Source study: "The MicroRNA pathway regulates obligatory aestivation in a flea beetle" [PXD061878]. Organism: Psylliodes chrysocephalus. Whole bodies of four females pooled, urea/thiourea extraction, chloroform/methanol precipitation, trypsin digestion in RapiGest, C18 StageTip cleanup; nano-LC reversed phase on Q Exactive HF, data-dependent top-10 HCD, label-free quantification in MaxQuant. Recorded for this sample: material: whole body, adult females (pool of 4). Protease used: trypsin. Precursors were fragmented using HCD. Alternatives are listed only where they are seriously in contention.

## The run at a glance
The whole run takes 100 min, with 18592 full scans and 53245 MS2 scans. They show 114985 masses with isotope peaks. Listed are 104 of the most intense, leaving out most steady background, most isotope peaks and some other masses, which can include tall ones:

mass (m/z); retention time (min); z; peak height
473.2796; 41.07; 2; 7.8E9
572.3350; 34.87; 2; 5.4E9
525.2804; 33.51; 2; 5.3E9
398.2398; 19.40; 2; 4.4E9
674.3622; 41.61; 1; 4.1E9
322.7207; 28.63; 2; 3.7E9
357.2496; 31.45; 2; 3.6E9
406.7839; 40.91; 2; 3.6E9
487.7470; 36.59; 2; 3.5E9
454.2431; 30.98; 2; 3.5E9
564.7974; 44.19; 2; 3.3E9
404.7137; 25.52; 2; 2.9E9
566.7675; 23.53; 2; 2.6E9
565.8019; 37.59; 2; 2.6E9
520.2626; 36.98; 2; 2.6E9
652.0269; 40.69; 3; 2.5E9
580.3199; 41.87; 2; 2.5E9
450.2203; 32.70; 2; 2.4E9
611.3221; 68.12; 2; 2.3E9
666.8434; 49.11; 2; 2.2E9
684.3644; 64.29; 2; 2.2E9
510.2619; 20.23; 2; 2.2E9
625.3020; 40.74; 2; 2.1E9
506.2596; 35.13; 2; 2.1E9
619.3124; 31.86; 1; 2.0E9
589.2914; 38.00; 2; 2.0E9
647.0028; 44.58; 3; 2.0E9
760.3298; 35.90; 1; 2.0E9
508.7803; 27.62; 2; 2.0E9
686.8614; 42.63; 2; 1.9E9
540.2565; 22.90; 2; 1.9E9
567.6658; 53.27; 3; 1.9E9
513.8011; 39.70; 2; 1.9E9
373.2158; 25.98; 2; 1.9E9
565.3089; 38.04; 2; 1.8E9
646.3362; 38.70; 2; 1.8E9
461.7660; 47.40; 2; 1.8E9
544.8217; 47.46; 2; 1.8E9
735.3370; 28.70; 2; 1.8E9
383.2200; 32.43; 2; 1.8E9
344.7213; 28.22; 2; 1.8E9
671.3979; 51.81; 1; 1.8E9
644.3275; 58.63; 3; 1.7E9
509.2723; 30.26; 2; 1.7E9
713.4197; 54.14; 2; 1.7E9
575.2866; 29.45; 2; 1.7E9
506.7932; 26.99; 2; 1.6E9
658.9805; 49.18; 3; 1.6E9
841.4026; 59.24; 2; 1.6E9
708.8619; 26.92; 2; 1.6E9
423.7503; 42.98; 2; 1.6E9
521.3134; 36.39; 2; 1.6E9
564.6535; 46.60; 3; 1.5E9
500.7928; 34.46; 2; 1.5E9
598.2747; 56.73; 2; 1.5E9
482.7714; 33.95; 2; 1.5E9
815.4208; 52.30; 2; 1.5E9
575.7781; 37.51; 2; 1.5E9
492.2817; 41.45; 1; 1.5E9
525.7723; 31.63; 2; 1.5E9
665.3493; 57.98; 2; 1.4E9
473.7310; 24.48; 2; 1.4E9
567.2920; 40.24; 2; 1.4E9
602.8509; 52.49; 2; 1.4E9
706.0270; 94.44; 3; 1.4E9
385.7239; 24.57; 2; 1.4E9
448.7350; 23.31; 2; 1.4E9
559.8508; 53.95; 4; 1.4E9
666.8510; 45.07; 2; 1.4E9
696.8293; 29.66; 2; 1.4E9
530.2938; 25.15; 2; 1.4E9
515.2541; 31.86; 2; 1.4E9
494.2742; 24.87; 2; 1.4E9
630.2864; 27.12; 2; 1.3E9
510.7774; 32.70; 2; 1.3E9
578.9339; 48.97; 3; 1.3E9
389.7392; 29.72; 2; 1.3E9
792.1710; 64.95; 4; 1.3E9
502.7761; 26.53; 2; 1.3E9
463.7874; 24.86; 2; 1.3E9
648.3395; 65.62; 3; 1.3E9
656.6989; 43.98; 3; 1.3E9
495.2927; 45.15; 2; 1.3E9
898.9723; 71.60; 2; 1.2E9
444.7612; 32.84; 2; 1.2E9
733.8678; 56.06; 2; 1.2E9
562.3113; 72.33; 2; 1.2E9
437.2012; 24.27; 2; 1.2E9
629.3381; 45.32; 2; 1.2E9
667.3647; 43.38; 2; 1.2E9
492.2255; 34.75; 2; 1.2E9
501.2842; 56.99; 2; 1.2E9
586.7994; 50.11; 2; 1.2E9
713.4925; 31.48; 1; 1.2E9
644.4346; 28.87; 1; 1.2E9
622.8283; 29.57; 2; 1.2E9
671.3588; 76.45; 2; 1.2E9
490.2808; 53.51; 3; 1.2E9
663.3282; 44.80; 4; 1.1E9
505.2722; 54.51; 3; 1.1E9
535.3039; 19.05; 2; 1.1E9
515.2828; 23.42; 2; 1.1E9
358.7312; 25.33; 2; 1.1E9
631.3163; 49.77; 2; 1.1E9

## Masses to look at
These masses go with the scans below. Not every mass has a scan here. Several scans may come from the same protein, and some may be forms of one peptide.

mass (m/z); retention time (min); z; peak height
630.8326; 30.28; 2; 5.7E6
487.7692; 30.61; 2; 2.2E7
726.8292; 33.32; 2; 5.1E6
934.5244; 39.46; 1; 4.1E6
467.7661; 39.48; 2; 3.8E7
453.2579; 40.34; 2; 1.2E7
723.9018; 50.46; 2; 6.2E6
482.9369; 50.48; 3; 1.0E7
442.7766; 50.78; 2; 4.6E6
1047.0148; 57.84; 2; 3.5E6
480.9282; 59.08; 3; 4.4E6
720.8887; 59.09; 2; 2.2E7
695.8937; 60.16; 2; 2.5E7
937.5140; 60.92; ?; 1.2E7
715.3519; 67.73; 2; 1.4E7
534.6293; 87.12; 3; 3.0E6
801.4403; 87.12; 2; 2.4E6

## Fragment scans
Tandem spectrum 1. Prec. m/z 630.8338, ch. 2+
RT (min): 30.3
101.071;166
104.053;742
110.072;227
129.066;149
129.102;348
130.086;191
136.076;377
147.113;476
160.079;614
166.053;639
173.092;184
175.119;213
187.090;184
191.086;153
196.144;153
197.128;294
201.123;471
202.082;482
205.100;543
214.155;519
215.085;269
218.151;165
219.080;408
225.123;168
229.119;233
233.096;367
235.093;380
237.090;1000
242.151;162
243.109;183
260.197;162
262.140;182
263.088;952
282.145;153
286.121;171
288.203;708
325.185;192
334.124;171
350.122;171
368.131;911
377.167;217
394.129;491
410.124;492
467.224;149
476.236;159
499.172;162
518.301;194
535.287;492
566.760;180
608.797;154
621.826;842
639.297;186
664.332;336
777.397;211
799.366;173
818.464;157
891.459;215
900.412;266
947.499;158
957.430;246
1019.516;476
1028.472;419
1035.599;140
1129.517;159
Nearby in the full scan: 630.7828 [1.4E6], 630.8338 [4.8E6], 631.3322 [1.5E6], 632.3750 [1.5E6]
Peak assignments: {"147.113": "y1+ +K", "218.151": "y2+ +A", "535.287": "y5+ +GPY", "664.332": "y6+ +E", "891.459": "y8+ +NL", "1019.516": "y10+ +GA", "242.151": "b2+ +QL", "129.102": "y1-H2O+", "130.086": "y1-NH3+", "201.123": "y2-NH3+", "225.123": "b2-NH3+", "282.145": "b3-NH3+", "467.224": "b5-NH3+", "101.071": "a1+", "214.155": "a2+", "621.826": "parent-H2O++", "243.109": "internal-GAN", "136.076": "Y immonium"}
Proposed sequence: QLGANLEGPYAK
Estimated probability: 99%
Source protein: Glutamate synthase [NADH] (PSYICH_LOCUS5645, A0A9P0GCQ0)

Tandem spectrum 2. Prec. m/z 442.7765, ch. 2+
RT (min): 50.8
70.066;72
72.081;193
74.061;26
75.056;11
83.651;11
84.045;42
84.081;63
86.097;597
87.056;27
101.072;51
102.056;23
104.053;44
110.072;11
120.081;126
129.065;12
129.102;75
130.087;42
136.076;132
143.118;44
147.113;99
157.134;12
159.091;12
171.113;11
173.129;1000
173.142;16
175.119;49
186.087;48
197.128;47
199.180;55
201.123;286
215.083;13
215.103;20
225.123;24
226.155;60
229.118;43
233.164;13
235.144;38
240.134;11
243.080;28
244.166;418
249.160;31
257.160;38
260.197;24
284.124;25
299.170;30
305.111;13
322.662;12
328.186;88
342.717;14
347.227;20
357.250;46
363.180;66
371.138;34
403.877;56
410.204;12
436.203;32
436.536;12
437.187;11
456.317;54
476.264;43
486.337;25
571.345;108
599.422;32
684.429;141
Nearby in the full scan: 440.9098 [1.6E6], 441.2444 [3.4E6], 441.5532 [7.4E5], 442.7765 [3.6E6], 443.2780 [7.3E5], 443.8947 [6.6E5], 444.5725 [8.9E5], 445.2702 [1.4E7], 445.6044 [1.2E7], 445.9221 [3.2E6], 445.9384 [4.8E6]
Peak assignments: {"147.113": "y1+ +K", "244.166": "y2+ +P", "357.250": "y3+ +L", "456.317": "y4+ +V", "571.345": "y5+ +D", "684.429": "y6+ +I", "342.717": "y6++", "201.123": "b2+ +SL", "129.102": "y1-H2O+", "130.087": "y1-NH3+", "226.155": "y2-H2O+", "173.129": "a2+", "215.103": "internal-DV", "229.118": "internal-ID", "328.186": "internal-IDV", "70.066": "P immonium", "72.081": "V immonium", "84.081": "K-NH3 immonium", "86.097": "L/I immonium"}
Proposed sequence: SLIDVLPK
Estimated probability: 99%
Source protein: Evolutionarily conserved signaling intermediate in Toll pathway, mitochondrial (PSYICH_LOCUS6716, A0A9P0CNI1)

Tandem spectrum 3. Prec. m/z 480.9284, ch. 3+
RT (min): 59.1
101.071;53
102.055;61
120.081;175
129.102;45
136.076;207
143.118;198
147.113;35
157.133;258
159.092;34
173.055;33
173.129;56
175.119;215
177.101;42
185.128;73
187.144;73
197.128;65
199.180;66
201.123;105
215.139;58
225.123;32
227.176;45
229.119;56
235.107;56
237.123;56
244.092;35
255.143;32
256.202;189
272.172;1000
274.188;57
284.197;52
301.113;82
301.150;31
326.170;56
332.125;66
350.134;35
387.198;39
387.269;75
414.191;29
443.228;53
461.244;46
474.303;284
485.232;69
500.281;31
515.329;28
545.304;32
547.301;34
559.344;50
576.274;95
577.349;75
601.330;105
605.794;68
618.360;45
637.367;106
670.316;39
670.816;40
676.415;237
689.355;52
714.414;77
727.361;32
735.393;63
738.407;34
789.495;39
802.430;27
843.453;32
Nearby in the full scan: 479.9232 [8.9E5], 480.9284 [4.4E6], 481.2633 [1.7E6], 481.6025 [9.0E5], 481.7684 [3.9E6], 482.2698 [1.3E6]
Peak assignments: {"175.119": "y1+ +R", "272.172": "y2+ +P", "387.198": "y3+ +D", "500.281": "y4+ +L", "601.330": "y5+ +T", "714.414": "y6+ +L", "843.453": "y7+ +E", "185.128": "b2+ +AI", "485.232": "b5+ +GDQ", "727.361": "b7+ +LE", "255.143": "y2-NH3+", "157.133": "a2+", "301.113": "internal-GDQ", "326.170": "internal-LDP", "101.071": "Q immonium", "102.055": "E immonium"}
Proposed sequence: AIGDQLELTLDPR
Estimated probability: 99%
Source protein: Glutamate synthase [NADH] (PSYICH_LOCUS5645, A0A9P0GCQ0)

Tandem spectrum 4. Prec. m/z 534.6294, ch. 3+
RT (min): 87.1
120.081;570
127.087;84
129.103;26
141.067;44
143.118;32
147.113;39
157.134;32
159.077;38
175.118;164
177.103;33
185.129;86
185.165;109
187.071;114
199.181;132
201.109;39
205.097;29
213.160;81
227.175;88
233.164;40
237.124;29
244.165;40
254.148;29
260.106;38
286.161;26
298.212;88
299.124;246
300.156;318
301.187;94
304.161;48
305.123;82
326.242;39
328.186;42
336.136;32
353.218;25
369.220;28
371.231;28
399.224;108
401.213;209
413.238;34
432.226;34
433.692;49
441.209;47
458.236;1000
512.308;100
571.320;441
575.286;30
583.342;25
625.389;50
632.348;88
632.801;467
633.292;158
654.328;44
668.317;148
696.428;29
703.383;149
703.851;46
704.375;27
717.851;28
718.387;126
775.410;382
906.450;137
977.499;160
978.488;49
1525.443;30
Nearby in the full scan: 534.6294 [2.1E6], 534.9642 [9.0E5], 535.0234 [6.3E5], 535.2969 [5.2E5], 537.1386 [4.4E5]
Peak assignments: {"175.118": "y1+ +R", "304.161": "y2+ +E", "401.213": "y3+ +P", "201.109": "y3++", "458.236": "y4+ +G", "571.320": "y5+ +L", "286.161": "y5++", "718.387": "y6+ +F", "775.410": "y7+ +G", "906.450": "y8+ +M", "187.071": "b2+ +AD", "300.156": "b3+ +L", "399.224": "b4+ +V", "512.308": "b5+ +L", "625.389": "b6+ +L", "696.428": "b7+ +A", "441.209": "y4-NH3+", "159.077": "a2+", "371.231": "a4+", "157.134": "internal-LA-CO", "177.103": "internal-GF-CO", "185.129": "internal-LA", "185.165": "internal-LV-CO", "199.181": "internal-LL-CO", "205.097": "internal-GF", "213.160": "internal-LV", "227.175": "internal-LL", "260.106": "internal-AMG", "298.212": "internal-LLA", "326.242": "internal-LVL", "328.186": "internal-DLV", "336.136": "internal-MGF", "120.081": "F immonium"}
Proposed sequence: ADLVLLAMGFLGPER
Estimated probability: 99%
Source protein: Glutamate synthase [NADH] (PSYICH_LOCUS5645, A0A9P0GCQ0)

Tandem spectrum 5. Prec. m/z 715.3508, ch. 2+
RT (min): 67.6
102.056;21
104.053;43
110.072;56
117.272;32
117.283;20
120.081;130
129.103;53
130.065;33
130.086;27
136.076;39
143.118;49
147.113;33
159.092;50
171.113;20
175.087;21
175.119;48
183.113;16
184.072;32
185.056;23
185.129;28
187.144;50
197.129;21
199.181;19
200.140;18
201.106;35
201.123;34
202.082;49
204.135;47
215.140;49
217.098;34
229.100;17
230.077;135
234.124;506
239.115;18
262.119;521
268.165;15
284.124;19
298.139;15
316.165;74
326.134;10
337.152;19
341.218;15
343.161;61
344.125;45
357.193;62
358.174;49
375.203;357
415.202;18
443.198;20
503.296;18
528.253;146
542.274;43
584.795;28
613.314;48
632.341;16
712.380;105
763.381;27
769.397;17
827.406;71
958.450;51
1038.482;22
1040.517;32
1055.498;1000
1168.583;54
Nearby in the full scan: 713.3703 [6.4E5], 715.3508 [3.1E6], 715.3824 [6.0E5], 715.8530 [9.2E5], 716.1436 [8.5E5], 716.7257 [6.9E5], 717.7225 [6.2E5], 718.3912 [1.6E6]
Peak assignments: {"175.119": "y1+ +R", "542.274": "y4+ +GFY", "613.314": "y5+ +A", "712.380": "y6+ +V", "827.406": "y7+ +D", "958.450": "y8+ +M", "1055.498": "y9+ +P", "528.253": "y9++", "1168.583": "y10+ +I", "584.795": "y10++", "262.119": "b2+ +NF", "375.203": "b3+ +I", "1038.482": "y9-NH3+", "357.193": "b3-H2O+", "358.174": "b3-NH3+", "234.124": "a2+", "143.118": "internal-VA-CO", "171.113": "internal-VA", "201.106": "internal-PM-CO", "229.100": "internal-PM", "343.161": "internal-DVAG", "344.125": "internal-PMD", "443.198": "internal-PMDV", "104.053": "M immonium", "120.081": "F immonium", "136.076": "Y immonium"}
Proposed sequence: NFIPMDVAGFYR
Estimated probability: 99%
Source protein: Carbonic anhydrase (PSYICH_LOCUS2228, A0A9P0CHH2)

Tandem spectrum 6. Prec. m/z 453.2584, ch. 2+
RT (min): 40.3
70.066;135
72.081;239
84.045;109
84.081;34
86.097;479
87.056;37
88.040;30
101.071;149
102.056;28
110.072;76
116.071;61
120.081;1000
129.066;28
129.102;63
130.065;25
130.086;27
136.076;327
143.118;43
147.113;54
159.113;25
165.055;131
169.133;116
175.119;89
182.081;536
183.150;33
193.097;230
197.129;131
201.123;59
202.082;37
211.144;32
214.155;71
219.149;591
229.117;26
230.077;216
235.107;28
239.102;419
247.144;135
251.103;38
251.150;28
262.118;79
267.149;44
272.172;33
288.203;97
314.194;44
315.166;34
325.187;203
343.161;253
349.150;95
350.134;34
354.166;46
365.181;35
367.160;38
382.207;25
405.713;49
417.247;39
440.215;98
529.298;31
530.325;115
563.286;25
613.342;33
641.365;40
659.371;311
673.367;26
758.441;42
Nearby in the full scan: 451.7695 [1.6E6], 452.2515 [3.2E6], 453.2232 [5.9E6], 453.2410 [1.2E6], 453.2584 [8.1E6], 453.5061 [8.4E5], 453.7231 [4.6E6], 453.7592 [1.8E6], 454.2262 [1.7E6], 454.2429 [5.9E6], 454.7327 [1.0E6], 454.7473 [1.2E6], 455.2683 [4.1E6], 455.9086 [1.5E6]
Peak assignments: {"175.119": "y1+ +R", "288.203": "y2+ +L", "417.247": "y3+ +E", "530.325": "y4+ +L", "659.371": "y5+ +E", "758.441": "y6+ +V", "247.144": "b2+ +FV", "641.365": "y5-H2O+", "219.149": "a2+", "201.123": "internal-VE-CO", "229.117": "internal-VE", "72.081": "V immonium", "84.045": "E-H2O immonium", "86.097": "L/I immonium", "102.056": "E immonium", "120.081": "F immonium"}
Proposed sequence: FVELELR
Estimated probability: 90%
Source protein: Small ribosomal subunit protein uS10m (PSYICH_LOCUS3381, A0A9P0G6R6)

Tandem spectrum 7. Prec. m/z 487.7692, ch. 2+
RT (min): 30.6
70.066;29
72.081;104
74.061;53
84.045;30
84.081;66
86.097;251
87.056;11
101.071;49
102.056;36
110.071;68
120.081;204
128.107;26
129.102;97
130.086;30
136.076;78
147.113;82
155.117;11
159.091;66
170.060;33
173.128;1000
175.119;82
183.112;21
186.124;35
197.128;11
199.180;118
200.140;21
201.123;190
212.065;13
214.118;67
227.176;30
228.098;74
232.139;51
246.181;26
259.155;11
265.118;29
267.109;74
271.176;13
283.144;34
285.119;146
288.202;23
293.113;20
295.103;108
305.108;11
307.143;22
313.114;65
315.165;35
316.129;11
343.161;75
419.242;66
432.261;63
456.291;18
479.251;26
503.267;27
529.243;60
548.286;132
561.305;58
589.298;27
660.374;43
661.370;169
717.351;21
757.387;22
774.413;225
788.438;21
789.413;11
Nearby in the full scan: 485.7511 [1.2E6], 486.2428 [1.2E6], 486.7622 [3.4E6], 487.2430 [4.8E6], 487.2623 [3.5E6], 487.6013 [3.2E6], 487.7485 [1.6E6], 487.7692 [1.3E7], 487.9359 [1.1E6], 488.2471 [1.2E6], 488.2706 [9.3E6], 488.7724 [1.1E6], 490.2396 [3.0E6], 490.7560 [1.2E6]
Peak assignments: {"147.113": "y1+ +K", "246.181": "y2+ +V", "432.261": "y3+ +W", "561.305": "y4+ +E", "660.374": "y5+ +V", "774.413": "y6+ +N", "201.123": "b2+ +TV", "315.165": "b3+ +N", "129.102": "y1-H2O+", "130.086": "y1-NH3+", "757.387": "y6-NH3+", "183.112": "b2-H2O+", "74.061": "a1+", "173.128": "a2+", "479.251": "parent-NH3++", "186.124": "internal-VN-CO", "214.118": "internal-VN", "316.129": "internal-EW", "343.161": "internal-NVE", "529.243": "internal-NVEW", "72.081": "V immonium", "84.045": "E-H2O immonium", "84.081": "K-NH3 immonium", "87.056": "N immonium", "102.056": "E immonium", "159.091": "W immonium"}
Proposed sequence: TVNVEWVK
Estimated probability: 99%
Source protein: Glutamate synthase [NADH] (PSYICH_LOCUS5645, A0A9P0GCQ0)

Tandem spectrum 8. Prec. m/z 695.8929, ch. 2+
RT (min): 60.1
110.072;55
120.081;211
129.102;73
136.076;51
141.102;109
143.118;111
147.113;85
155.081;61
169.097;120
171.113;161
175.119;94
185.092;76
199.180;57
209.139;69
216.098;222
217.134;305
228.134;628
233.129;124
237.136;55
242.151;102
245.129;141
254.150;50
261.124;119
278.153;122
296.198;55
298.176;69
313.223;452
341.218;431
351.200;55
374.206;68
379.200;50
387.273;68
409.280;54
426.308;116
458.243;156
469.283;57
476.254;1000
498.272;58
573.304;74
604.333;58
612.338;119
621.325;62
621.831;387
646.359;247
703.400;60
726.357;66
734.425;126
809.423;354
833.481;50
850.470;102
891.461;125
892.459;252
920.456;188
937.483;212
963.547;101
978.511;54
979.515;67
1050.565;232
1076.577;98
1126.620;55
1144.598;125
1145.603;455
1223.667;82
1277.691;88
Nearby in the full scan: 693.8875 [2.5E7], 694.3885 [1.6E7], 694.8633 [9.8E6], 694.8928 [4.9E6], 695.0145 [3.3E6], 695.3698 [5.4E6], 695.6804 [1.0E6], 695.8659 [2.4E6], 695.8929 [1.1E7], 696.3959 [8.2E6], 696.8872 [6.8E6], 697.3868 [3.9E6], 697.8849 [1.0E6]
Peak assignments: {"147.113": "y1+ +K", "278.153": "y2+ +M", "379.200": "y3+ +T", "476.254": "y4+ +P", "646.359": "y6+ +GI", "809.423": "y7+ +Y", "937.483": "y8+ +Q", "1050.565": "y9+ +L", "1277.691": "y12+ +GGL", "171.113": "b2+ +IG", "228.134": "b3+ +G", "341.218": "b4+ +L", "129.102": "y1-H2O+", "261.124": "y2-NH3+", "458.243": "y4-H2O+", "920.456": "y8-NH3+", "143.118": "a2+", "313.223": "a4+", "242.151": "internal-LQ", "136.076": "Y immonium"}
Proposed sequence: IGGLLQYGIPTMK
Estimated probability: 99%
Source protein: Glutamate synthase [NADH] (PSYICH_LOCUS5645, A0A9P0GCQ0)

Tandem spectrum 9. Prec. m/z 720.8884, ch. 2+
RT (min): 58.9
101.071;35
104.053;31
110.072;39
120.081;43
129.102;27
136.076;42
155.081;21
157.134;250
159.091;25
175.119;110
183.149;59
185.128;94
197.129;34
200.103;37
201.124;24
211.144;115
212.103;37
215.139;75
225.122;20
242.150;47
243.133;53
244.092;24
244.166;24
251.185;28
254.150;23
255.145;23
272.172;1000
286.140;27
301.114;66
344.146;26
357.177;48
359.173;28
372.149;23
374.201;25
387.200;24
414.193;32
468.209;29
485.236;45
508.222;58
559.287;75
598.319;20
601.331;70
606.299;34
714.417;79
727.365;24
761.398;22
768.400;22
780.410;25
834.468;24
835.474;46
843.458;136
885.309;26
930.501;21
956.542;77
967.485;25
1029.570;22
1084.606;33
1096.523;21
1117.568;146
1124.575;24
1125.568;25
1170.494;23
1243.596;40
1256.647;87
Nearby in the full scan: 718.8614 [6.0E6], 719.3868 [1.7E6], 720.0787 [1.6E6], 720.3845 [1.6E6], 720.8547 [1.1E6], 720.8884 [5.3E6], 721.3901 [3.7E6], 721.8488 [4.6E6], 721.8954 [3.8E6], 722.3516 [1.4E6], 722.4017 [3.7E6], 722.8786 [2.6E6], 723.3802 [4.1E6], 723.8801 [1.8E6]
Same neutral mass as scan 3, at another charge and at about the same time. Recurring here: that scan's b5+, b7+, y1+, y2+, y3+, y5+, y6+ and y7+.
Peak assignments: {"175.119": "y1+ +R", "272.172": "y2+ +P", "387.200": "y3+ +D", "601.331": "y5+ +TL", "714.417": "y6+ +L", "843.458": "y7+ +E", "956.542": "y8+ +L", "1084.606": "y9+ +Q", "1256.647": "y11+ +GD", "185.128": "b2+ +AI", "242.150": "b3+ +G", "357.177": "b4+ +D", "485.236": "b5+ +Q", "598.319": "b6+ +L", "727.365": "b7+ +E", "255.145": "y2-NH3+", "468.209": "b5-NH3+", "157.134": "a2+", "197.129": "internal-LT-H2O", "215.139": "internal-LT", "225.122": "internal-LE-H2O", "243.133": "internal-LE", "244.092": "internal-DQ", "286.140": "internal-IGD", "301.114": "internal-GDQ", "101.071": "Q immonium"}
Proposed sequence: AIGDQLELTLDPR
Estimated probability: 99%
Source protein: Glutamate synthase [NADH] (PSYICH_LOCUS5645, A0A9P0GCQ0)

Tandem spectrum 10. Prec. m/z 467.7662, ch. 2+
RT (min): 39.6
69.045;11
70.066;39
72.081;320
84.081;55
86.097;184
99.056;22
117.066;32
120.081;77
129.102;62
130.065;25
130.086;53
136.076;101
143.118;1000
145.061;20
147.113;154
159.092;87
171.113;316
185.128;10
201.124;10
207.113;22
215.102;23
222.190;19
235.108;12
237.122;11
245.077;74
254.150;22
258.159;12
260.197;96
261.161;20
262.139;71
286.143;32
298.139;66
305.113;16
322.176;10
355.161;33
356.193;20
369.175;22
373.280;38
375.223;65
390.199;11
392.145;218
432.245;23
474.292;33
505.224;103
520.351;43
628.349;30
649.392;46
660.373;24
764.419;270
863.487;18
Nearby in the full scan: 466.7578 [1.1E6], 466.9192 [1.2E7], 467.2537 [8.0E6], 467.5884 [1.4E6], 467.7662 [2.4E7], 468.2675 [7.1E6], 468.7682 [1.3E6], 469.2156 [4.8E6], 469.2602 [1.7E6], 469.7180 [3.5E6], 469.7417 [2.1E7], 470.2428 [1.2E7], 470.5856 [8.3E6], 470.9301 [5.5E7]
Peak assignments: {"147.113": "y1+ +K", "260.197": "y2+ +I", "373.280": "y3+ +L", "520.351": "y4+ +F", "649.392": "y5+ +E", "764.419": "y6+ +D", "863.487": "y7+ +V", "432.245": "y7++", "171.113": "b2+ +AV", "286.143": "b3+ +D", "129.102": "y1-H2O+", "130.086": "y1-NH3+", "143.118": "a2+", "215.102": "internal-VD", "245.077": "internal-DE", "261.161": "internal-FL", "390.199": "internal-EFL", "392.145": "internal-DEF", "72.081": "V immonium", "84.081": "K-NH3 immonium", "86.097": "L/I immonium", "120.081": "F immonium"}
Proposed sequence: AVDEFLIK
Estimated probability: 99%
Source protein: Glutamate synthase [NADH] (PSYICH_LOCUS5645, A0A9P0GCQ0)

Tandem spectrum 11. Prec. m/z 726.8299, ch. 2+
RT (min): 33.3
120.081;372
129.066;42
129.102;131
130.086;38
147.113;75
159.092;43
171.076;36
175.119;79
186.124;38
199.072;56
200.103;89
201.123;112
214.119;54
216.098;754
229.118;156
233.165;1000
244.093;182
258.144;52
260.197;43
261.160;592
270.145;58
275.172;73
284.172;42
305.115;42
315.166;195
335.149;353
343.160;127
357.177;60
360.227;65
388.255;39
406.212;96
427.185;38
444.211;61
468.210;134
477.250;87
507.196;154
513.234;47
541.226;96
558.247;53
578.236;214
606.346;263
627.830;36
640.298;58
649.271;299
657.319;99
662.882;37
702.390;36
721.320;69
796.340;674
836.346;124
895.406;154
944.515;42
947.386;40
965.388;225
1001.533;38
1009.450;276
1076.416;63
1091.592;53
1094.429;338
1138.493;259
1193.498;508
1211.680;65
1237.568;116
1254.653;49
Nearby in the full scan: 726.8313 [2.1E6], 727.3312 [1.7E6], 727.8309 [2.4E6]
Peak assignments: {"175.119": "y1+ +R", "335.149": "y2+ +C(cam)", "507.196": "y4+ +GD", "578.236": "y5+ +A", "649.271": "y6+ +A", "796.340": "y7+ +F", "895.406": "y8+ +V", "1009.450": "y9+ +N", "1138.493": "y10+ +E", "1237.568": "y11+ +V", "216.098": "b2+ +TN", "315.166": "b3+ +V", "444.211": "b4+ +E", "558.247": "b5+ +N", "657.319": "b6+ +V", "199.072": "b2-NH3+", "427.185": "b4-NH3+", "541.226": "b5-NH3+", "640.298": "b6-NH3+", "129.066": "internal-AG", "186.124": "internal-NV-CO", "200.103": "internal-AAG", "201.123": "internal-VE-CO", "214.119": "internal-NV", "229.118": "internal-VE", "244.093": "internal-EN", "343.160": "internal-NVE", "120.081": "F immonium"}
Proposed sequence: TNVENVFAAGDC(cam)R
Estimated probability: 99%
Source protein: Glutamate synthase [NADH] (PSYICH_LOCUS5645, A0A9P0GCQ0)

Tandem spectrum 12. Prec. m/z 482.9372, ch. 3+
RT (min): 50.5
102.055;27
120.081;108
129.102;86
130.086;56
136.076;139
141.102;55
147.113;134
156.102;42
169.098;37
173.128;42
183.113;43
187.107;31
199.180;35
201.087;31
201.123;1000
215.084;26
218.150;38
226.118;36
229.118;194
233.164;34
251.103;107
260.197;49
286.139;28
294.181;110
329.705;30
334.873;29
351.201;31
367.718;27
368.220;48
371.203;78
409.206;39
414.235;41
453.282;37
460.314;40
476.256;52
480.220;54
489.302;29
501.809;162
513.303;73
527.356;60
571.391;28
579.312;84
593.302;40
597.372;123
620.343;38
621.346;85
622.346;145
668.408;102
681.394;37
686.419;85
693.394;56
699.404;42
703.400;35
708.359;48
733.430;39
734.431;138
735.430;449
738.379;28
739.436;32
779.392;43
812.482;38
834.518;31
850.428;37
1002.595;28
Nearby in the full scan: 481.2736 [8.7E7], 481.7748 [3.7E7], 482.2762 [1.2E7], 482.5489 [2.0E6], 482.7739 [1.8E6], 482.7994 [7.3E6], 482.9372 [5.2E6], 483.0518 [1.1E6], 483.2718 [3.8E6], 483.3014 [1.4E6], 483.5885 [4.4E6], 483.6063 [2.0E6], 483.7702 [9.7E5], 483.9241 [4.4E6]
Peak assignments: {"147.113": "y1+ +K", "294.181": "y2+ +F", "409.206": "y3+ +D", "579.312": "y5+ +GI", "708.359": "y6+ +E", "779.392": "y7+ +A", "850.428": "y8+ +A", "371.203": "b3+ +RVD", "597.372": "b5+ +LL", "668.408": "b6+ +A", "129.102": "y1-H2O+", "130.086": "y1-NH3+", "102.055": "E immonium"}
Proposed sequence: RVDLLAAEGIDFK
Estimated probability: 99%
Source protein: Glutamate synthase [NADH] (PSYICH_LOCUS5645, A0A9P0GCQ0)

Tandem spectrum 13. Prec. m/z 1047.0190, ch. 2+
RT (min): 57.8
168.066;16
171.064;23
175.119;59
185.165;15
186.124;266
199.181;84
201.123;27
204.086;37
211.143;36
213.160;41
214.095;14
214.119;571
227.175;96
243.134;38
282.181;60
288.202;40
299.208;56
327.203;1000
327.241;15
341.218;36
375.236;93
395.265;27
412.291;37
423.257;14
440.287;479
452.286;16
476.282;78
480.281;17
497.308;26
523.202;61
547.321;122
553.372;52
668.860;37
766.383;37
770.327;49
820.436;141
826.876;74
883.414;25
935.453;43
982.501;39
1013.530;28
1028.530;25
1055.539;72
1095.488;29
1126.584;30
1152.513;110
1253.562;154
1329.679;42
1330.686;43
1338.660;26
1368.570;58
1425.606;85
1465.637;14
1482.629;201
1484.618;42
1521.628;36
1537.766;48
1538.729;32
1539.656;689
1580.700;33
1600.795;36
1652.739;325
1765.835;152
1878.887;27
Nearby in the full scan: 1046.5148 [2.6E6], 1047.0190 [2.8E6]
Peak assignments: {"175.119": "y1+ +R", "288.202": "y2+ +L", "375.236": "y3+ +S", "476.282": "y4+ +T", "547.321": "y5+ +A", "820.436": "y7+ +C(cam)I", "935.453": "y8+ +D", "1095.488": "y9+ +C(cam)", "1152.513": "y10+ +G", "1253.562": "y11+ +T", "1425.606": "y13+ +GD", "1482.629": "y14+ +G", "1539.656": "y15+ +G", "770.327": "y15++", "1652.739": "y16+ +I", "826.876": "y16++", "1765.835": "y17+ +I", "883.414": "y17++", "1878.887": "y18+ +I", "214.119": "b2+ +NV", "327.203": "b3+ +I", "440.287": "b4+ +I", "553.372": "b5+ +I", "1521.628": "y15-H2O+", "423.257": "b4-NH3+", "186.124": "a2+", "299.208": "a3+", "412.291": "a4+", "185.165": "internal-VI-CO", "199.181": "internal-II-CO", "201.123": "internal-SL", "213.160": "internal-VI", "227.175": "internal-II", "341.218": "internal-IIGG"}
Proposed sequence: NVIIIGGGDTGC(cam)DC(cam)IATSLR with an M+1 precursor
Estimated probability: 99%
Source protein: Glutamate synthase [NADH] (PSYICH_LOCUS5645, A0A9P0GCQ0)

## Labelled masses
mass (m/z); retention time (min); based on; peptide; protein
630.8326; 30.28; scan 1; QLGANLEGPYAK; Glutamate synthase [NADH] (A0A9P0GCQ0)
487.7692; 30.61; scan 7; TVNVEWVK; Glutamate synthase [NADH] (A0A9P0GCQ0)
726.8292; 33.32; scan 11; TNVENVFAAGDC(cam)R; Glutamate synthase [NADH] (A0A9P0GCQ0)
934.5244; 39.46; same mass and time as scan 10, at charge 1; AVDEFLIK; Glutamate synthase [NADH] (A0A9P0GCQ0)
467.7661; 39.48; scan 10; AVDEFLIK; Glutamate synthase [NADH] (A0A9P0GCQ0)
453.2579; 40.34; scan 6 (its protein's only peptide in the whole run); FVELELR; Small ribosomal subunit protein uS10m (A0A9P0G6R6) (rests on one peptide)
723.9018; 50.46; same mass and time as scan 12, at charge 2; RVDLLAAEGIDFK; Glutamate synthase [NADH] (A0A9P0GCQ0)
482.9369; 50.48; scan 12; RVDLLAAEGIDFK; Glutamate synthase [NADH] (A0A9P0GCQ0)
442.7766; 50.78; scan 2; SLIDVLPK; Evolutionarily conserved signaling intermediate in Toll pathway, mitochondrial (A0A9P0CNI1)
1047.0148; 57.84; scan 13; NVIIIGGGDTGC(cam)DC(cam)IATSLR with an M+1 precursor; Glutamate synthase [NADH] (A0A9P0GCQ0)
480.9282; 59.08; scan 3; AIGDQLELTLDPR; Glutamate synthase [NADH] (A0A9P0GCQ0)
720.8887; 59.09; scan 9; AIGDQLELTLDPR; Glutamate synthase [NADH] (A0A9P0GCQ0)
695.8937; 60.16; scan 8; IGGLLQYGIPTMK; Glutamate synthase [NADH] (A0A9P0GCQ0)
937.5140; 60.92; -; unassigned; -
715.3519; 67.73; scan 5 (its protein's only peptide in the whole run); NFIPMDVAGFYR; Carbonic anhydrase (A0A9P0CHH2) (rests on one peptide)
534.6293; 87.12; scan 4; ADLVLLAMGFLGPER; Glutamate synthase [NADH] (A0A9P0GCQ0)
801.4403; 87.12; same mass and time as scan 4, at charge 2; ADLVLLAMGFLGPER; Glutamate synthase [NADH] (A0A9P0GCQ0)

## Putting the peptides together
- Scans 1, 3, 4, 7, 8, 9, 10, 11, 12 and 13: 9 peptides of Glutamate synthase [NADH] (PSYICH_LOCUS5645, A0A9P0GCQ0). These scans cover residues 1718-1730, 1739-1751, 1808-1819, 1822-1841, 1913-1920, 1940-1967, 1977-1989 and 2008-2015 of its 2038 residues.